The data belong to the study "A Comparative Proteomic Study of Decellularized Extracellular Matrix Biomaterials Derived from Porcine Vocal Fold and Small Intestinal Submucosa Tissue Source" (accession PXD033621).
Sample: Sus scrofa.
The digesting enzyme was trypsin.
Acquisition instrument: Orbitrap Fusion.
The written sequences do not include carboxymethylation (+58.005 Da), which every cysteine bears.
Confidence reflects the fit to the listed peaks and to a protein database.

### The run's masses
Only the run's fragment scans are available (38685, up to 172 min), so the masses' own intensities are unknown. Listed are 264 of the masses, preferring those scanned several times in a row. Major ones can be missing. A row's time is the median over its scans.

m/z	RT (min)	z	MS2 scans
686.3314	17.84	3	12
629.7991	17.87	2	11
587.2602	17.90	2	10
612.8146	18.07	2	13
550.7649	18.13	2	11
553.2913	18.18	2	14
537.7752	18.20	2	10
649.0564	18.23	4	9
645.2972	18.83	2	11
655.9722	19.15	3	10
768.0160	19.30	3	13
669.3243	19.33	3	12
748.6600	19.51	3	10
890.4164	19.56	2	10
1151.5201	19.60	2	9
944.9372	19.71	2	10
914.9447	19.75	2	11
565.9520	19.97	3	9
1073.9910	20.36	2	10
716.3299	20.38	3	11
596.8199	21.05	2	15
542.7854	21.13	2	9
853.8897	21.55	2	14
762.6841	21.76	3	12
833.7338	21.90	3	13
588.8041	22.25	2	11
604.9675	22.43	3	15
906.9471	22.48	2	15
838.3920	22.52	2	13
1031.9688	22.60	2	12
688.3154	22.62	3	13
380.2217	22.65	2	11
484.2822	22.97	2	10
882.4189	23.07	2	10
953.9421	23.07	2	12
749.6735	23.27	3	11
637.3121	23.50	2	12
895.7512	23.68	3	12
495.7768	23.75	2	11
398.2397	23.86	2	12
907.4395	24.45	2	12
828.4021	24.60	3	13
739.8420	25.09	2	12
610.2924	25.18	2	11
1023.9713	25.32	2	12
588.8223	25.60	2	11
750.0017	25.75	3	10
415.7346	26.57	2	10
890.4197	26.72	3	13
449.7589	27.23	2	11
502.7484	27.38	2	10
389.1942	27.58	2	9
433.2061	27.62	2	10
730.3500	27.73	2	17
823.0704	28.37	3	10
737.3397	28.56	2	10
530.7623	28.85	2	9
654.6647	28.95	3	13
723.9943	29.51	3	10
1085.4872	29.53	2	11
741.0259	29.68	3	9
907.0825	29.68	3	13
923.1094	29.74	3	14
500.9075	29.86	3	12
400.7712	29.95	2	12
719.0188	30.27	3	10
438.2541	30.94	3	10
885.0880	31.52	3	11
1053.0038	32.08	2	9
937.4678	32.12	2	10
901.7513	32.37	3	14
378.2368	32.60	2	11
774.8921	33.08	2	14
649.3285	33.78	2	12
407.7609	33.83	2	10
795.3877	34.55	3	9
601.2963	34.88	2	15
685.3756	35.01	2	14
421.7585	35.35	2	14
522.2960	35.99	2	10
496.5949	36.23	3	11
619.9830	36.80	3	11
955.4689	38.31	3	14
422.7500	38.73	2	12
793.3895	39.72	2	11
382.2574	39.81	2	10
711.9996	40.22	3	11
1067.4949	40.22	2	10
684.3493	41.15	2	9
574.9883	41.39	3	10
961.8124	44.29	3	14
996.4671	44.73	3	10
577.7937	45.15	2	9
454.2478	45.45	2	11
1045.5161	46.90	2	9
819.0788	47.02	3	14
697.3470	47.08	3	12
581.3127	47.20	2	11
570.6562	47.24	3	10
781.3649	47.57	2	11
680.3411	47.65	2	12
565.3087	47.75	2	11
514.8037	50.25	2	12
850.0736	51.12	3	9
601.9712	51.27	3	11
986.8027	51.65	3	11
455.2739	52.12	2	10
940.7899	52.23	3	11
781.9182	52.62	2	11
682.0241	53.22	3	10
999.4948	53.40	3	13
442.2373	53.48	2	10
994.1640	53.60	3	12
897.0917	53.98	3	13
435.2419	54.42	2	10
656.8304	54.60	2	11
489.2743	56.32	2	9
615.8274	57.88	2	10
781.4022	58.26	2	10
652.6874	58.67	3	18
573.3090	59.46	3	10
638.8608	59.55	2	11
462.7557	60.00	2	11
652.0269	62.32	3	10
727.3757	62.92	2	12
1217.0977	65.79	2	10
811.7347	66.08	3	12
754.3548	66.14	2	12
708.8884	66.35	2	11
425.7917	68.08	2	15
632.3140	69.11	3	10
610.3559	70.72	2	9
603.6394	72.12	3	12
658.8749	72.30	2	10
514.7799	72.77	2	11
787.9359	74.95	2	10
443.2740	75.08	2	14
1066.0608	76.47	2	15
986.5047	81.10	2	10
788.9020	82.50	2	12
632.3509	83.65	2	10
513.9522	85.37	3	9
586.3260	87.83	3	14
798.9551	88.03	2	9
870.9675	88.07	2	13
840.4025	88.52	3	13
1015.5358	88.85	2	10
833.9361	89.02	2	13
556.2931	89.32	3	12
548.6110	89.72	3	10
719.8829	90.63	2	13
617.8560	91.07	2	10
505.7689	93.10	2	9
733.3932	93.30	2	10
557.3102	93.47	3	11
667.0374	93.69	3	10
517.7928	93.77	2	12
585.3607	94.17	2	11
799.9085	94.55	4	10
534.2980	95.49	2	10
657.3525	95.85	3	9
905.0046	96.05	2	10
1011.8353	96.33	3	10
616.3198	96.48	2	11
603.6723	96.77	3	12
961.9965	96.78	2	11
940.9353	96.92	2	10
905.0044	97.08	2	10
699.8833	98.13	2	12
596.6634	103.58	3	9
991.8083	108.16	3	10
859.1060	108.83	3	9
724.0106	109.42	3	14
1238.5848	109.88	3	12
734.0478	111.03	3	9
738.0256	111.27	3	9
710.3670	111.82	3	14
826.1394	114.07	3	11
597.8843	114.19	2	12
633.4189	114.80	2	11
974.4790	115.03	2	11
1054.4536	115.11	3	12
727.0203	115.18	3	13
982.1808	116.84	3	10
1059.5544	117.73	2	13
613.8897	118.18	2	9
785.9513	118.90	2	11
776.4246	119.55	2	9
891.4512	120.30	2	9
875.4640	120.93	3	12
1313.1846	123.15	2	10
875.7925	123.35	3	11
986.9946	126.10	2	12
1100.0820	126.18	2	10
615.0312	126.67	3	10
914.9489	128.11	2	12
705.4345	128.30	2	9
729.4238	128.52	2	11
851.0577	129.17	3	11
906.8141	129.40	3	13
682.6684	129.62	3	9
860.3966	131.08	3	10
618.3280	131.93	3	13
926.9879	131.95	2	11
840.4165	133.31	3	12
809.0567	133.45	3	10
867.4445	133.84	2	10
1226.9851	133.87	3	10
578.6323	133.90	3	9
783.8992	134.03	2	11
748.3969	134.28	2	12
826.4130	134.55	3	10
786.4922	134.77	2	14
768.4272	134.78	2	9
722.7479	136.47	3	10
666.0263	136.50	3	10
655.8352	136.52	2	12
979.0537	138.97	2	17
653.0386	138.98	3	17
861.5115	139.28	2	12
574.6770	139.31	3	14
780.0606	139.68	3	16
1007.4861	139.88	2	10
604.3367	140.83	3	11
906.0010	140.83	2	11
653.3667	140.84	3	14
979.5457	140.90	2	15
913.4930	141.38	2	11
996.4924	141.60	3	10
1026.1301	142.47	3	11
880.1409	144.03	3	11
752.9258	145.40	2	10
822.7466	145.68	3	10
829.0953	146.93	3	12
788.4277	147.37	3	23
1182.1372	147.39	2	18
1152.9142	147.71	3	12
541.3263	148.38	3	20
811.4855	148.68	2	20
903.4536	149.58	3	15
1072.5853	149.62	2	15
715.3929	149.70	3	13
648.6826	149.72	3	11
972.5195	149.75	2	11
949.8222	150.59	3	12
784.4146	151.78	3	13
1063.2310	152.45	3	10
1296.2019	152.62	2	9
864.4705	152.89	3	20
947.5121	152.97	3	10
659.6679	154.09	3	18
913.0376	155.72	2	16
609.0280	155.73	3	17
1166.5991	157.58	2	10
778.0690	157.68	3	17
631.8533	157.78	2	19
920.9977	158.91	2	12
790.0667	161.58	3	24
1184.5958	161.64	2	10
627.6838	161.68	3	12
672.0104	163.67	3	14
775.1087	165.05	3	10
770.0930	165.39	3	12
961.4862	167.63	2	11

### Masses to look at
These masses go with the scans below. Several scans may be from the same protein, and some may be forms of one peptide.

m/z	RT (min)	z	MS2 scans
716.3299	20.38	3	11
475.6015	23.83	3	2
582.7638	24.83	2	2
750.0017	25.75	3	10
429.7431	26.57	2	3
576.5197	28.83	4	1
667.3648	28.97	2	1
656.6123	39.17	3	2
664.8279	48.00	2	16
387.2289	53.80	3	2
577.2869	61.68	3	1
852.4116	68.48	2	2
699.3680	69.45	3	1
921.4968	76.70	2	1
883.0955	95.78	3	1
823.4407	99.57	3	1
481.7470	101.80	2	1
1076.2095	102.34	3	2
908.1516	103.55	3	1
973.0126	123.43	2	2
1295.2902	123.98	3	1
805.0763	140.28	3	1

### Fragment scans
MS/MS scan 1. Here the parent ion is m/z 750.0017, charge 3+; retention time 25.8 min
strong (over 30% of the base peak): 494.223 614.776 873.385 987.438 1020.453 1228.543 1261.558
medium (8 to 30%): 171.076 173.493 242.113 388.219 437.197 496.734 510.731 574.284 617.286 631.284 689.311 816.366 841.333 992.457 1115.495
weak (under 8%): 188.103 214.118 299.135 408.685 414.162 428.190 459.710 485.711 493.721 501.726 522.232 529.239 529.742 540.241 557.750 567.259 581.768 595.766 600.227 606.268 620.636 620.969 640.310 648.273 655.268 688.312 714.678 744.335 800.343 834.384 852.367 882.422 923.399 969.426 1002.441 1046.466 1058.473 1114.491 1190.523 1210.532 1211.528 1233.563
Proposed peptide: unidentified

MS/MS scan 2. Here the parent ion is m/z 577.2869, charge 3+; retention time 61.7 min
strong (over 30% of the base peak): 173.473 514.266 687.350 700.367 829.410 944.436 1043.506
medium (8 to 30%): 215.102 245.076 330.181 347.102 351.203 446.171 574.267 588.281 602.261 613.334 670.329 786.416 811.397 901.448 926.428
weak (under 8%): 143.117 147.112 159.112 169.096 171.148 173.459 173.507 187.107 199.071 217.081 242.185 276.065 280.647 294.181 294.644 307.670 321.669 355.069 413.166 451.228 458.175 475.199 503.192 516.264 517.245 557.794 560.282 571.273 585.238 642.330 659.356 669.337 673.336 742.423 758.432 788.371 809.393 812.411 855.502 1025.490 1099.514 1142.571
Proposed peptide: IKNCAVVDESVYGFK
Est. probability: 99%
Interpreted peaks:
* 147.112 = y1
* 159.112 = int(SV-CO)
* 169.096 = int(SV-H2O)
* 187.107 = int(SV)
* 199.071 = int(ES-H2O)
* 215.102 = int(VD)
* 217.081 = int(ES)
* 242.185 = b2
* 245.076 = int(DE)
* 276.065 = int(NC)
* 294.181 = y2
* 294.644 = b5^2+
* 347.102 = int(NCA)
* 351.203 = y3
* 446.171 = int(NCAV)
* 451.228 = b8^2+
* 475.199 = int(KNCA)
* 514.266 = y4
* 517.245 = b4
* 588.281 = b5
* 613.334 = y5
* 659.356 = a6
* 669.337 = b6-H2O
* 670.329 = b6-NH3
* 687.350 = b6
* 700.367 = y6
* 786.416 = b7
* 811.397 = y7-H2O
* 829.410 = y7
* 901.448 = b8
* 926.428 = y8-H2O
* 944.436 = y8
* 1025.490 = y9-H2O
* 1043.506 = y9
* 1099.514 = b10-H2O
* 1142.571 = y10

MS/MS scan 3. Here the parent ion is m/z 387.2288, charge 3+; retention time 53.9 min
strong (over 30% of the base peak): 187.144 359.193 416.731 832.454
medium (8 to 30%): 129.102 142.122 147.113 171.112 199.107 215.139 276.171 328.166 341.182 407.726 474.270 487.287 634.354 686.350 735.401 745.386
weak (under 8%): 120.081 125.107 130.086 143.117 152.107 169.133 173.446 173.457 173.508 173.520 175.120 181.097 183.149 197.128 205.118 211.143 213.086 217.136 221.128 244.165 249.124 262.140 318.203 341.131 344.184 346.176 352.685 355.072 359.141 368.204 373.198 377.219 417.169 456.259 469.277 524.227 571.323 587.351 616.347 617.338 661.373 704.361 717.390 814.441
Proposed peptide: ITIPTFKPDK
Est. probability: 99%
Interpreted peaks:
* 120.081 = imm F
* 129.102 = y1-H2O
* 130.086 = y1-NH3
* 147.113 = y1
* 171.112 = int(PT-CO)
* 181.097 = int(PT-H2O)
* 183.149 = int(IP-CO)
* 187.144 = a2
* 197.128 = b2-H2O
* 199.107 = int(PT)
* 211.143 = int(IP)
* 213.086 = int(PD)
* 215.139 = b2
* 221.128 = int(TF-CO)
* 249.124 = int(TF)
* 262.140 = y2
* 276.171 = int(FK)
* 328.166 = int(PTF-H2O)
* 341.182 = y3-H2O
* 346.176 = int(PTF)
* 359.193 = y3
* 368.204 = y6^2+
* 377.219 = int(TFK)
* 407.726 = y7-H2O^2+
* 416.731 = y7^2+
* 469.277 = y4-H2O
* 474.270 = int(PTFK)
* 487.287 = y4
* 571.323 = int(PTFKP)
* 616.347 = y5-H2O
* 634.354 = y5
* 686.350 = int(PTFKPD)
* 717.390 = y6-H2O
* 735.401 = y6
* 814.441 = y7-H2O
* 832.454 = y7

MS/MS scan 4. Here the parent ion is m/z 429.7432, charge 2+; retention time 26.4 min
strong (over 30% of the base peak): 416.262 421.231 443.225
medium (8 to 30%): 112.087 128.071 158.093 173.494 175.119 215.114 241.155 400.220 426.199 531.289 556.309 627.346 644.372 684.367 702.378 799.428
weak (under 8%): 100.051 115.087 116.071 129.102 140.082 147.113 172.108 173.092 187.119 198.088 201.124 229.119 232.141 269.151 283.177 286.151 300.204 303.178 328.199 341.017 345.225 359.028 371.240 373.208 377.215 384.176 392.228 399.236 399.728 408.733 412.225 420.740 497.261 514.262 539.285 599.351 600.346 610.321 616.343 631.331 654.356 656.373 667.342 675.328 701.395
Proposed peptide: RELDLGR
Est. probability: 99%
Interpreted peaks:
* 112.087 = imm R-NH3
* 158.093 = y1-NH3
* 175.119 = y1
* 201.124 = int(LD-CO)
* 215.114 = y2-NH3
* 229.119 = int(LD)
* 232.141 = y2
* 286.151 = b2
* 328.199 = y3-NH3
* 345.225 = y3
* 371.240 = a3
* 399.236 = b3
* 420.740 = parent-H2O^2+
* 421.231 = parent-NH3^2+
* 443.225 = y4-NH3
* 514.262 = b4
* 556.309 = y5-NH3
* 599.351 = a5
* 610.321 = b5-NH3
* 627.346 = b5
* 656.373 = a6
* 667.342 = b6-NH3
* 684.367 = b6
* 702.378 = y6

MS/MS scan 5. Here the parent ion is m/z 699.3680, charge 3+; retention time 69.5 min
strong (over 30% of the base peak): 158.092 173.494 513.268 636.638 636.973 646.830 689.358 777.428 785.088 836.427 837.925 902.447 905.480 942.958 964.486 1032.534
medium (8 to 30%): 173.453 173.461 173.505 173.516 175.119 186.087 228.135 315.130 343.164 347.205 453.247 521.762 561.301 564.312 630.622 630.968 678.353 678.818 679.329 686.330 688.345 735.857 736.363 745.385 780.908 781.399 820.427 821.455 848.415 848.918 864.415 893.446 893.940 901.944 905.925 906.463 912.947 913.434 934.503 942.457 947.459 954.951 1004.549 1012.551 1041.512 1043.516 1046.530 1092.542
Proposed peptide: ELHQLGVQVQQFQDVATR
Est. probability: 98%
Interpreted peaks:
* 158.092 = y1-NH3
* 175.119 = y1
* 343.164 = int(QDV)
* 347.205 = y3
* 453.247 = b8^2+
* 561.301 = y5
* 678.353 = b6
* 689.358 = y6
* 777.428 = b7
* 836.427 = y7
* 902.447 = b16-NH3^2+
* 905.480 = b8
* 947.459 = y8-NH3
* 964.486 = y8
* 1004.549 = b9
* 1092.542 = y9

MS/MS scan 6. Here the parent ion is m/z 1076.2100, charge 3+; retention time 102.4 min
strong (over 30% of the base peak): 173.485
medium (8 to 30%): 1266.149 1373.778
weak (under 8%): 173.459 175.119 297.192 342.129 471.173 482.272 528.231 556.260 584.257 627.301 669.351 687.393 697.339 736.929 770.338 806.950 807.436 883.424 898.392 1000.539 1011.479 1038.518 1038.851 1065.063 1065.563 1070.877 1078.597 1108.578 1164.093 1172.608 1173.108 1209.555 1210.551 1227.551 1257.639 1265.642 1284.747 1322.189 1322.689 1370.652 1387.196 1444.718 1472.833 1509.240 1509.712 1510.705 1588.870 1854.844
Proposed peptide: IPEDEIWQSEPESVDVPAKPITTTFLER
Est. probability: 90%
Interpreted peaks:
* 175.119 = y1
* 297.192 = int(PAK)
* 342.129 = int(PED)
* 471.173 = int(PEDE)
* 528.231 = int(PESVD)
* 556.260 = a5
* 584.257 = b5
* 627.301 = int(PESVDV)
* 669.351 = a6
* 687.393 = y12^2+
* 697.339 = b6
* 736.929 = y13^2+
* 770.338 = int(PEDEIW)
* 883.424 = b7
* 1000.539 = y18^2+
* 1011.479 = b8
* 1038.518 = y27^3+
* 1065.063 = y19^2+
* 1065.563 = y19^2+ M+1
* 1108.578 = y20^2+
* 1164.093 = y21-NH3^2+
* 1172.608 = y21^2+
* 1173.108 = y21^2+ M+1
* 1227.551 = b10
* 1265.642 = y22^2+
* 1266.149 = y22^2+ M+1
* 1322.189 = y23^2+
* 1322.689 = y23^2+ M+1
* 1373.778 = y12

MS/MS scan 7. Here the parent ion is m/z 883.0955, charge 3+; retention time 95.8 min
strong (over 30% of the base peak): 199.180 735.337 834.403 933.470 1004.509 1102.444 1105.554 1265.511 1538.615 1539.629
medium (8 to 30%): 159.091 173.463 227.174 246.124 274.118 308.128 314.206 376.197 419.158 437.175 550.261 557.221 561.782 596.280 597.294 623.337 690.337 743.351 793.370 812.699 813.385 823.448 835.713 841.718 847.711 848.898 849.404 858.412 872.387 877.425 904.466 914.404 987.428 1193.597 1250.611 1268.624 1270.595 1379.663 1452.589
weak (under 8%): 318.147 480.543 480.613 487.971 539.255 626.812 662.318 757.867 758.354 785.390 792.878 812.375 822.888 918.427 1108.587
Proposed peptide: LMLQHISPSDAGEYTAVVGQLECK
Est. probability: 99%
Interpreted peaks:
* 308.128 = y2
* 419.158 = y3-H2O
* 437.175 = y3
* 550.261 = y4
* 557.221 = int(PSDAGE)
* 561.782 = b10^2+
* 597.294 = b11^2+
* 623.337 = b5
* 690.337 = b13^2+
* 735.337 = y6
* 812.375 = y15-NH3^2+
* 813.385 = b15-H2O^2+
* 823.448 = b7
* 834.403 = y7
* 848.898 = b16-H2O^2+
* 849.404 = b16-NH3^2+
* 877.425 = parent-NH3^3+
* 933.470 = y8
* 1004.509 = y9
* 1105.554 = y10
* 1193.597 = b11
* 1250.611 = b12
* 1268.624 = y11
* 1379.663 = b13

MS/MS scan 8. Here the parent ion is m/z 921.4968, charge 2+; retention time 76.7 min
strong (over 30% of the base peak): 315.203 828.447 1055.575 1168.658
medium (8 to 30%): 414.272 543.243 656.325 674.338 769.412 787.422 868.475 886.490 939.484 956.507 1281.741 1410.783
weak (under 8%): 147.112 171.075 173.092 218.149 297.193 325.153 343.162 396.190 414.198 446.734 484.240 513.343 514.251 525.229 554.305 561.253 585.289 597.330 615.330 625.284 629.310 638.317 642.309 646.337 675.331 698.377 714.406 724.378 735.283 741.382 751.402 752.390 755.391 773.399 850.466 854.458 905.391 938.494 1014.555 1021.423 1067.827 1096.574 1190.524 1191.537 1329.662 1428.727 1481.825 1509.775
Proposed peptide: ATSTAELLVQGEEVVPAK
Est. probability: 99%
Interpreted peaks:
* 147.112 = y1
* 173.092 = b2
* 218.149 = y2
* 297.193 = y3-H2O
* 315.203 = y3
* 343.162 = b4-H2O
* 414.198 = b5-H2O
* 414.272 = y4
* 513.343 = y5
* 543.243 = b6-H2O
* 561.253 = b6
* 656.325 = b7-H2O
* 674.338 = b7
* 769.412 = b8-H2O
* 787.422 = b8
* 828.447 = y8
* 868.475 = b9-H2O
* 886.490 = b9
* 938.494 = y9-H2O
* 939.484 = y9-NH3
* 956.507 = y9
* 1014.555 = b10
* 1055.575 = y10
* 1168.658 = y11
* 1281.741 = y12
* 1329.662 = b13
* 1410.783 = y13
* 1428.727 = b14
* 1481.825 = y14
* 1509.775 = b15-H2O

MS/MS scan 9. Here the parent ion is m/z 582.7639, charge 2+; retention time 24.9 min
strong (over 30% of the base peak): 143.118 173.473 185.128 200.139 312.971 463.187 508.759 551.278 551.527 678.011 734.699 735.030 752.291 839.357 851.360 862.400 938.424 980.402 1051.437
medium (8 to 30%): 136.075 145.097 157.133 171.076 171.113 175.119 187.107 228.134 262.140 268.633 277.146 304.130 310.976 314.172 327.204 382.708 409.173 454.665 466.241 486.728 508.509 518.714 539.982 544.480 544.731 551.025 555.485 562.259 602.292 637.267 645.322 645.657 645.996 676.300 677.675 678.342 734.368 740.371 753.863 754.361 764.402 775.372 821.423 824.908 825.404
Proposed peptide: IAEVDCTAER
Est. probability: 99%
Interpreted peaks:
* 157.133 = a2
* 175.119 = y1
* 185.128 = b2
* 314.172 = b3
* 637.267 = y5
* 752.291 = y6
* 851.360 = y7
* 980.402 = y8
* 1051.437 = y9

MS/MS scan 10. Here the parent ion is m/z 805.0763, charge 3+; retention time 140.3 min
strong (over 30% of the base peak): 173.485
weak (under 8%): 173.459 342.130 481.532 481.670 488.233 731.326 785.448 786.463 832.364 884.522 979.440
Proposed peptide: QLGIIQLLDPEDVFTENPDEK
Est. probability: 60%
Interpreted peaks:
* 488.233 = y4
* 731.326 = y6
* 832.364 = y7
* 979.440 = y8

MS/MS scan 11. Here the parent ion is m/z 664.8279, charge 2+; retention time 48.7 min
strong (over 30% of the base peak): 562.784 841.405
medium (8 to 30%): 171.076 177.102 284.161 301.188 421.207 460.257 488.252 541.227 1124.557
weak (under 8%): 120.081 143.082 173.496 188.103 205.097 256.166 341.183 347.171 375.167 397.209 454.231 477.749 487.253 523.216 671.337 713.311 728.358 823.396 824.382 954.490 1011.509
Proposed peptide: unknown

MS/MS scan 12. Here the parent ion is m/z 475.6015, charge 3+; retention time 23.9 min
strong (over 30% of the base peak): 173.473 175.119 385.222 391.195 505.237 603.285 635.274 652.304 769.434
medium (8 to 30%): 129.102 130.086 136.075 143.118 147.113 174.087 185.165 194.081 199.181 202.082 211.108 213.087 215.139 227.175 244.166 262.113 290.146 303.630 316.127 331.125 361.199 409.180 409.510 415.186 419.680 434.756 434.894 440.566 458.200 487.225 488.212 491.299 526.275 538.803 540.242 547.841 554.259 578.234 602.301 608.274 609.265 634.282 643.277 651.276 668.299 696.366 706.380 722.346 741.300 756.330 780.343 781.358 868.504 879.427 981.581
Proposed peptide: NSEIIVPHKYPK
Est. probability: 99%
Interpreted peaks:
* 129.102 = y1-H2O
* 130.086 = y1-NH3
* 136.075 = imm Y
* 147.113 = y1
* 174.087 = a2
* 202.082 = b2
* 244.166 = y2
* 331.125 = b3
* 385.222 = y6^2+
* 434.756 = y7^2+
* 491.299 = y8^2+
* 526.275 = int(PHKY)
* 547.841 = y9^2+
* 769.434 = y6
* 868.504 = y7
* 981.581 = y8

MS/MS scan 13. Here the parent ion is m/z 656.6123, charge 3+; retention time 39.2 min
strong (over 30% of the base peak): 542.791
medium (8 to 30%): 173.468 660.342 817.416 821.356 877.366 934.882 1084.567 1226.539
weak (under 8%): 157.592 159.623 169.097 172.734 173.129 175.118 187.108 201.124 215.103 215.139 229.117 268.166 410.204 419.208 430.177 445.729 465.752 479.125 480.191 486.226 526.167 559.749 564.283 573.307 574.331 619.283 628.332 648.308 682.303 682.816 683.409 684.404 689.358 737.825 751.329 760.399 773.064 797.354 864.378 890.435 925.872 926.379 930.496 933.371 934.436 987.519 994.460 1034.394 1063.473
Proposed peptide: VDCTQHYELCSGNQVR
Est. probability: 99%
Interpreted peaks:
* 175.118 = y1
* 187.108 = a2
* 215.103 = b2
* 573.307 = y5
* 660.342 = y6
* 682.303 = y11^2+
* 737.825 = y12-NH3^2+
* 821.356 = y7
* 877.366 = y14^2+
* 925.872 = y15-H2O^2+
* 926.379 = y15-NH3^2+
* 934.436 = y8
* 934.882 = y15^2+
* 1034.394 = b8
* 1063.473 = y9
* 1226.539 = y10

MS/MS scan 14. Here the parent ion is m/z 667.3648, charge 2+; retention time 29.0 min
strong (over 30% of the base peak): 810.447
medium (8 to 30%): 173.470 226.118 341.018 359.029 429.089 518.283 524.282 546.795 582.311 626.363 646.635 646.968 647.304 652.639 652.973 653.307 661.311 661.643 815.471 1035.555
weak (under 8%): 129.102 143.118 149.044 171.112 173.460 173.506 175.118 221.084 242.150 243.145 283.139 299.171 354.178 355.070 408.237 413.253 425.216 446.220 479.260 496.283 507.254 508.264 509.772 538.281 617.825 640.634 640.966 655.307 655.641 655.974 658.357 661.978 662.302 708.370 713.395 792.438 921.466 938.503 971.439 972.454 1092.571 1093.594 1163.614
Proposed peptide: VAAGPQPSPGPSLR
Est. probability: 99%
Interpreted peaks:
* 143.118 = a2
* 171.112 = b2
* 175.118 = y1
* 226.118 = int(PQ)
* 242.150 = b3
* 283.139 = int(GPQ)
* 299.171 = b4
* 354.178 = int(AGPQ)
* 507.254 = b6-NH3
* 509.772 = y10-NH3^2+
* 518.283 = y10^2+
* 524.282 = b6
* 538.281 = y11-NH3^2+
* 546.795 = y11^2+
* 582.311 = y12^2+
* 617.825 = y13^2+
* 626.363 = y6
* 658.357 = parent-H2O^2+
* 708.370 = b8
* 713.395 = y7
* 792.438 = y8-H2O
* 810.447 = y8
* 938.503 = y9
* 1035.555 = y10
* 1092.571 = y11
* 1163.614 = y12

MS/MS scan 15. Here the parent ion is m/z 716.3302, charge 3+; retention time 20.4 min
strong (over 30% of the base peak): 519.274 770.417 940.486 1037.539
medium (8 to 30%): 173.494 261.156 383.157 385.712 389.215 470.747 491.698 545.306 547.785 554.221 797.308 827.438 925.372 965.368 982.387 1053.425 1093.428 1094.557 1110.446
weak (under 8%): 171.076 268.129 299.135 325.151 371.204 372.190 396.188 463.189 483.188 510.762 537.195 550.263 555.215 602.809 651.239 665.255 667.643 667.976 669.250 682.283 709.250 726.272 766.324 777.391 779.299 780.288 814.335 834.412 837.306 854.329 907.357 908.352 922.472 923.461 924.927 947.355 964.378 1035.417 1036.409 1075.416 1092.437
Proposed peptide: no peptide assigned

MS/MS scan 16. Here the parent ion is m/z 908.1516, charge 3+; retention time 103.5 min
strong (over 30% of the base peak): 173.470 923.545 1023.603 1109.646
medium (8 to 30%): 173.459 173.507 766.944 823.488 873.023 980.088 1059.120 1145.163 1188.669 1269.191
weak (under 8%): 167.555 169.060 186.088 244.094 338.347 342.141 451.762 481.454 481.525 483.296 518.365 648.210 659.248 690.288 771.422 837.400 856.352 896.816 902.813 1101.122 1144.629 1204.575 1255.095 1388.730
Proposed peptide: GQCSATASLTVLPLVEEPPREVVLR
Est. probability: 99%
Interpreted peaks:
* 169.060 = b2-NH3
* 186.088 = b2
* 483.296 = y8^2+
* 659.248 = b7-H2O
* 766.944 = y13^2+
* 823.488 = y14^2+
* 873.023 = y15^2+
* 923.545 = y16^2+
* 980.088 = y17^2+
* 1023.603 = y18^2+
* 1059.120 = y19^2+
* 1101.122 = y20-NH3^2+
* 1109.646 = y20^2+
* 1145.163 = y21^2+
* 1188.669 = y22^2+
* 1269.191 = y23^2+

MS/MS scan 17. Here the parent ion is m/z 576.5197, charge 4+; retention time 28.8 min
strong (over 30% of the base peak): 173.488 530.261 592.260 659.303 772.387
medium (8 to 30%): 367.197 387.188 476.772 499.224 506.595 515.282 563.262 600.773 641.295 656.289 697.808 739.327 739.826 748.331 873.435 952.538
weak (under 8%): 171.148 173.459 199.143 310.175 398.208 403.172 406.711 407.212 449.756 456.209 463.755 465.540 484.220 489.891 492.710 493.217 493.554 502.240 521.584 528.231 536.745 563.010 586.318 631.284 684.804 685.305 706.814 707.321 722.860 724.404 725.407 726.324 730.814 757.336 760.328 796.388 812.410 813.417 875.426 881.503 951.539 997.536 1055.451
Proposed peptide: EPGHVEESHAQQTTLEYGYK
Est. probability: 90%
Interpreted peaks:
* 310.175 = y2
* 367.197 = y3
* 403.172 = b4-H2O
* 492.710 = b9-H2O^2+
* 502.240 = b5-H2O
* 528.231 = b10-H2O^2+
* 530.261 = y4
* 592.260 = b11-H2O^2+
* 631.284 = b6-H2O
* 641.295 = y5-H2O
* 656.289 = b12-H2O^2+
* 659.303 = y5
* 706.814 = b13-H2O^2+
* 707.321 = b13-H2O^2+ M+1
* 757.336 = b14-H2O^2+
* 760.328 = b7-H2O
* 772.387 = y6
* 873.435 = y7
* 1055.451 = b10-H2O

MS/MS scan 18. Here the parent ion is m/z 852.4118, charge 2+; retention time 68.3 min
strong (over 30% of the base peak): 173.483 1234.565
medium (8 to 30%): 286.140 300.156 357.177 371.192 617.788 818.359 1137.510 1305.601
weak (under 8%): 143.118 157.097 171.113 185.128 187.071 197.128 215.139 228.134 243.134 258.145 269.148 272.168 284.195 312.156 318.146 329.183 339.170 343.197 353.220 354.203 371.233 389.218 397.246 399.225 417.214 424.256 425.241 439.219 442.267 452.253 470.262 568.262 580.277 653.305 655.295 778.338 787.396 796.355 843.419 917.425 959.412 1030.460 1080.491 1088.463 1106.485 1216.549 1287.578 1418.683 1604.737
Proposed peptide: VGEIAPGYVYSEYEK
Est. probability: 99%
Interpreted peaks:
* 157.097 = b2
* 185.128 = int(IA)
* 187.071 = int(GE)
* 215.139 = int(EI-CO)
* 243.134 = int(EI)
* 258.145 = a3
* 286.140 = b3
* 300.156 = int(GEI)
* 318.146 = int(PGY)
* 371.192 = int(GEIA)
* 399.225 = b4
* 417.214 = int(PGYV)
* 439.219 = y3
* 442.267 = a5
* 452.253 = b5-H2O
* 470.262 = b5
* 568.262 = y4
* 580.277 = int(PGYVY)
* 617.788 = y10^2+
* 653.305 = y11^2+
* 655.295 = y5
* 787.396 = b8
* 818.359 = y6
* 917.425 = y7
* 1080.491 = y8
* 1137.510 = y9
* 1216.549 = y10-H2O
* 1234.565 = y10
* 1287.578 = y11-H2O
* 1305.601 = y11
* 1418.683 = y12
* 1604.737 = y14

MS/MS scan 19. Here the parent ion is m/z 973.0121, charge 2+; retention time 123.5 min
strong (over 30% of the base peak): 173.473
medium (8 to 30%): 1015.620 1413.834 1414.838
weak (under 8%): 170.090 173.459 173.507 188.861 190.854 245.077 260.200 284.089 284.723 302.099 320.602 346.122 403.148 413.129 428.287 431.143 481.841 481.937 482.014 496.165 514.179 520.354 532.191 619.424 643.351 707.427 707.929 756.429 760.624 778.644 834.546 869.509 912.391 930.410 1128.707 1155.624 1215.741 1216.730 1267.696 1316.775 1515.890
Proposed peptide: EGDETPTSIPADIVFIIK
Est. probability: 99%
Interpreted peaks:
* 260.200 = y2
* 284.089 = b3-H2O
* 302.099 = b3
* 403.148 = a4
* 413.129 = b4-H2O
* 431.143 = b4
* 514.179 = b5-H2O
* 520.354 = y4
* 532.191 = b5
* 619.424 = y5
* 643.351 = int(PADIVF)
* 707.427 = y13^2+
* 912.391 = b9-H2O
* 930.410 = b9
* 1015.620 = y9
* 1128.707 = y10
* 1215.741 = y11
* 1316.775 = y12
* 1413.834 = y13
* 1414.838 = y13 M+1

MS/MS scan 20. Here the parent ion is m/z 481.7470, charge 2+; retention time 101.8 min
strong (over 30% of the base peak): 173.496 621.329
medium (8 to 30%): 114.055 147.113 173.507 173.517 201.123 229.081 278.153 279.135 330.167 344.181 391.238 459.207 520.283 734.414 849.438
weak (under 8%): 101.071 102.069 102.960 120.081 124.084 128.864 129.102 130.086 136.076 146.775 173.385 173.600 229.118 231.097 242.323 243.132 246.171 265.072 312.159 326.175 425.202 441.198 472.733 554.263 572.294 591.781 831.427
Proposed peptide: [+42.0106]-ADLTELMK
Est. probability: 99%
Interpreted peaks:
* 114.055 = b1
* 129.102 = y1-H2O
* 130.086 = y1-NH3
* 147.113 = y1
* 229.081 = b2
* 278.153 = y2
* 330.167 = int(DLT)
* 344.181 = int(LTE)
* 391.238 = y3
* 425.202 = b4-H2O
* 459.207 = int(DLTE)
* 472.733 = parent-H2O^2+
* 520.283 = y4
* 621.329 = y5
* 734.414 = y6
* 831.427 = y7-H2O
* 849.438 = y7

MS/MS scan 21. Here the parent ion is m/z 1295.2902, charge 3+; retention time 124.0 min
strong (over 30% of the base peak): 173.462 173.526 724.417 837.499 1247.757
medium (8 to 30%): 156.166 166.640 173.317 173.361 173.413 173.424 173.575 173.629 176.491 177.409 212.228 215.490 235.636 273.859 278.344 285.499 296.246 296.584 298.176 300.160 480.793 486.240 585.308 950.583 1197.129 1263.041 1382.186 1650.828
Proposed peptide: AEVWVPLSQDHQEEDDEEEEELPVTIIPNPLAGR
Est. probability: 60%
Interpreted peaks:
* 298.176 = int(PLS)
* 300.160 = b3
* 486.240 = b4
* 585.308 = b5
* 724.417 = y7
* 837.499 = y8
* 950.583 = y9
* 1247.757 = y12

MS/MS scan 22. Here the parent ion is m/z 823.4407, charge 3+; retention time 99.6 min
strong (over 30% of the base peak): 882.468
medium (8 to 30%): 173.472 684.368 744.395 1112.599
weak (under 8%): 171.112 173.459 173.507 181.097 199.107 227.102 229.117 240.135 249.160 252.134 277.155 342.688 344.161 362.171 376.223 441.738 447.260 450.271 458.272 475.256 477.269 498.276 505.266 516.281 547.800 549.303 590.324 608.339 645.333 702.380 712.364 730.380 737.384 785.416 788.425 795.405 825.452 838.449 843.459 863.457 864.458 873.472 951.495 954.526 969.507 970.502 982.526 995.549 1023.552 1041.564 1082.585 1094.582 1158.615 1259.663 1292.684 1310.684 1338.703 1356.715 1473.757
Proposed peptide: LYVEPAAPLSAPTYIPTPEPVSR
Est. probability: 99%
Interpreted peaks:
* 171.112 = int(PT-CO)
* 181.097 = int(PT-H2O)
* 199.107 = int(PT)
* 227.102 = int(EP)
* 229.117 = int(VE)
* 240.135 = int(PAA)
* 249.160 = a2
* 277.155 = b2
* 342.688 = y6^2+
* 344.161 = int(PTY-H2O)
* 362.171 = int(PTY)
* 376.223 = b3
* 441.738 = y8^2+
* 450.271 = int(PAAPL)
* 458.272 = y4
* 475.256 = int(PTYI)
* 477.269 = a4
* 498.276 = y9^2+
* 505.266 = b4
* 684.368 = y6
* 744.395 = b7
* 785.416 = y7
* 864.458 = y8-H2O
* 882.468 = y8
* 954.526 = b9
* 982.526 = y19^2+
* 995.549 = y9
* 1023.552 = b10-H2O
* 1041.564 = b10
* 1094.582 = b11-H2O
* 1112.599 = b11
* 1158.615 = y10
* 1259.663 = y11
* 1292.684 = b13-H2O
* 1338.703 = y12-H2O
* 1356.715 = y12
* 1473.757 = b14

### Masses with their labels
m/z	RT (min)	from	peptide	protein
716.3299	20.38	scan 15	unknown	-
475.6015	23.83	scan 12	NSEIIVPHKYPK	Titin (A0A8D1LTL5)
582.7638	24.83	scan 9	IAEVDCTAER	Thioredoxin domain-containing protein 5 (A0A8D1RMH6)
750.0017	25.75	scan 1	unknown	-
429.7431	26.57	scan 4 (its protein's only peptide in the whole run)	RELDLGR	DISC1 scaffold protein (A0A8D0RPL7) (rests on one peptide)
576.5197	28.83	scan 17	EPGHVEESHAQQTTLEYGYK	Titin (A0A8D1LTL5)
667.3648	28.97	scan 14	VAAGPQPSPGPSLR	Prostaglandin F2 receptor negative regulator (A0A8D1GPE4)
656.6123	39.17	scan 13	VDCTQHYELCSGNQVR	Thioredoxin domain-containing protein 5 (A0A8D1RMH6)
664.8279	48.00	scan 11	unknown	-
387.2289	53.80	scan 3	ITIPTFKPDK	Titin (A0A8D1LTL5)
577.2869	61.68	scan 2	IKNCAVVDESVYGFK	Titin (A0A8D1LTL5)
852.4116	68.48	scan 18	VGEIAPGYVYSEYEK	Titin (A0A8D1LTL5)
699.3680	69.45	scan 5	ELHQLGVQVQQFQDVATR	SPTB
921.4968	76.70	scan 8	ATSTAELLVQGEEVVPAK	Titin (A0A8D1LTL5)
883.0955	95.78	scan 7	LMLQHISPSDAGEYTAVVGQLECK	Titin (A0A8D1LTL5)
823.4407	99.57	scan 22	LYVEPAAPLSAPTYIPTPEPVSR	Titin (A0A8D1LTL5)
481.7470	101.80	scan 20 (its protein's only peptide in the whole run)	[+42.0106]-ADLTELMK	MGST1 (rests on one peptide)
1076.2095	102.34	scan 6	IPEDEIWQSEPESVDVPAKPITTTFLER	MAOB
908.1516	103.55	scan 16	GQCSATASLTVLPLVEEPPREVVLR	Titin (A0A8D1LTL5)
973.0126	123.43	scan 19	EGDETPTSIPADIVFIIK	DNAJB4
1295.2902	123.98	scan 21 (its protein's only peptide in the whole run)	AEVWVPLSQDHQEEDDEEEEELPVTIIPNPLAGR (uncertain)	Sarcoplasmic reticulum histidine-rich calcium-binding protein (A0A481BEI0), if the peptide is right (rests on one peptide)
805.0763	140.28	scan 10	QLGIIQLLDPEDVFTENPDEK (uncertain)	SPTB, if the peptide is right

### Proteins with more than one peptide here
- Scans 2, 3, 7, 8, 12, 16, 17, 18 and 22: 9 peptides of Titin (A0A8D1LTL5). These scans cover residues 185-202, 663-682, 1146-1160, 1323-1345, 1531-1542, 1998-2007, 2705-2719, 2790-2813 and 26812-26836 of its 27023 residues.
- Scans 9 and 13: 2 peptides of Thioredoxin domain-containing protein 5 (A0A8D1RMH6). These scans cover residues 263-278 and 394-403 of its 450 residues.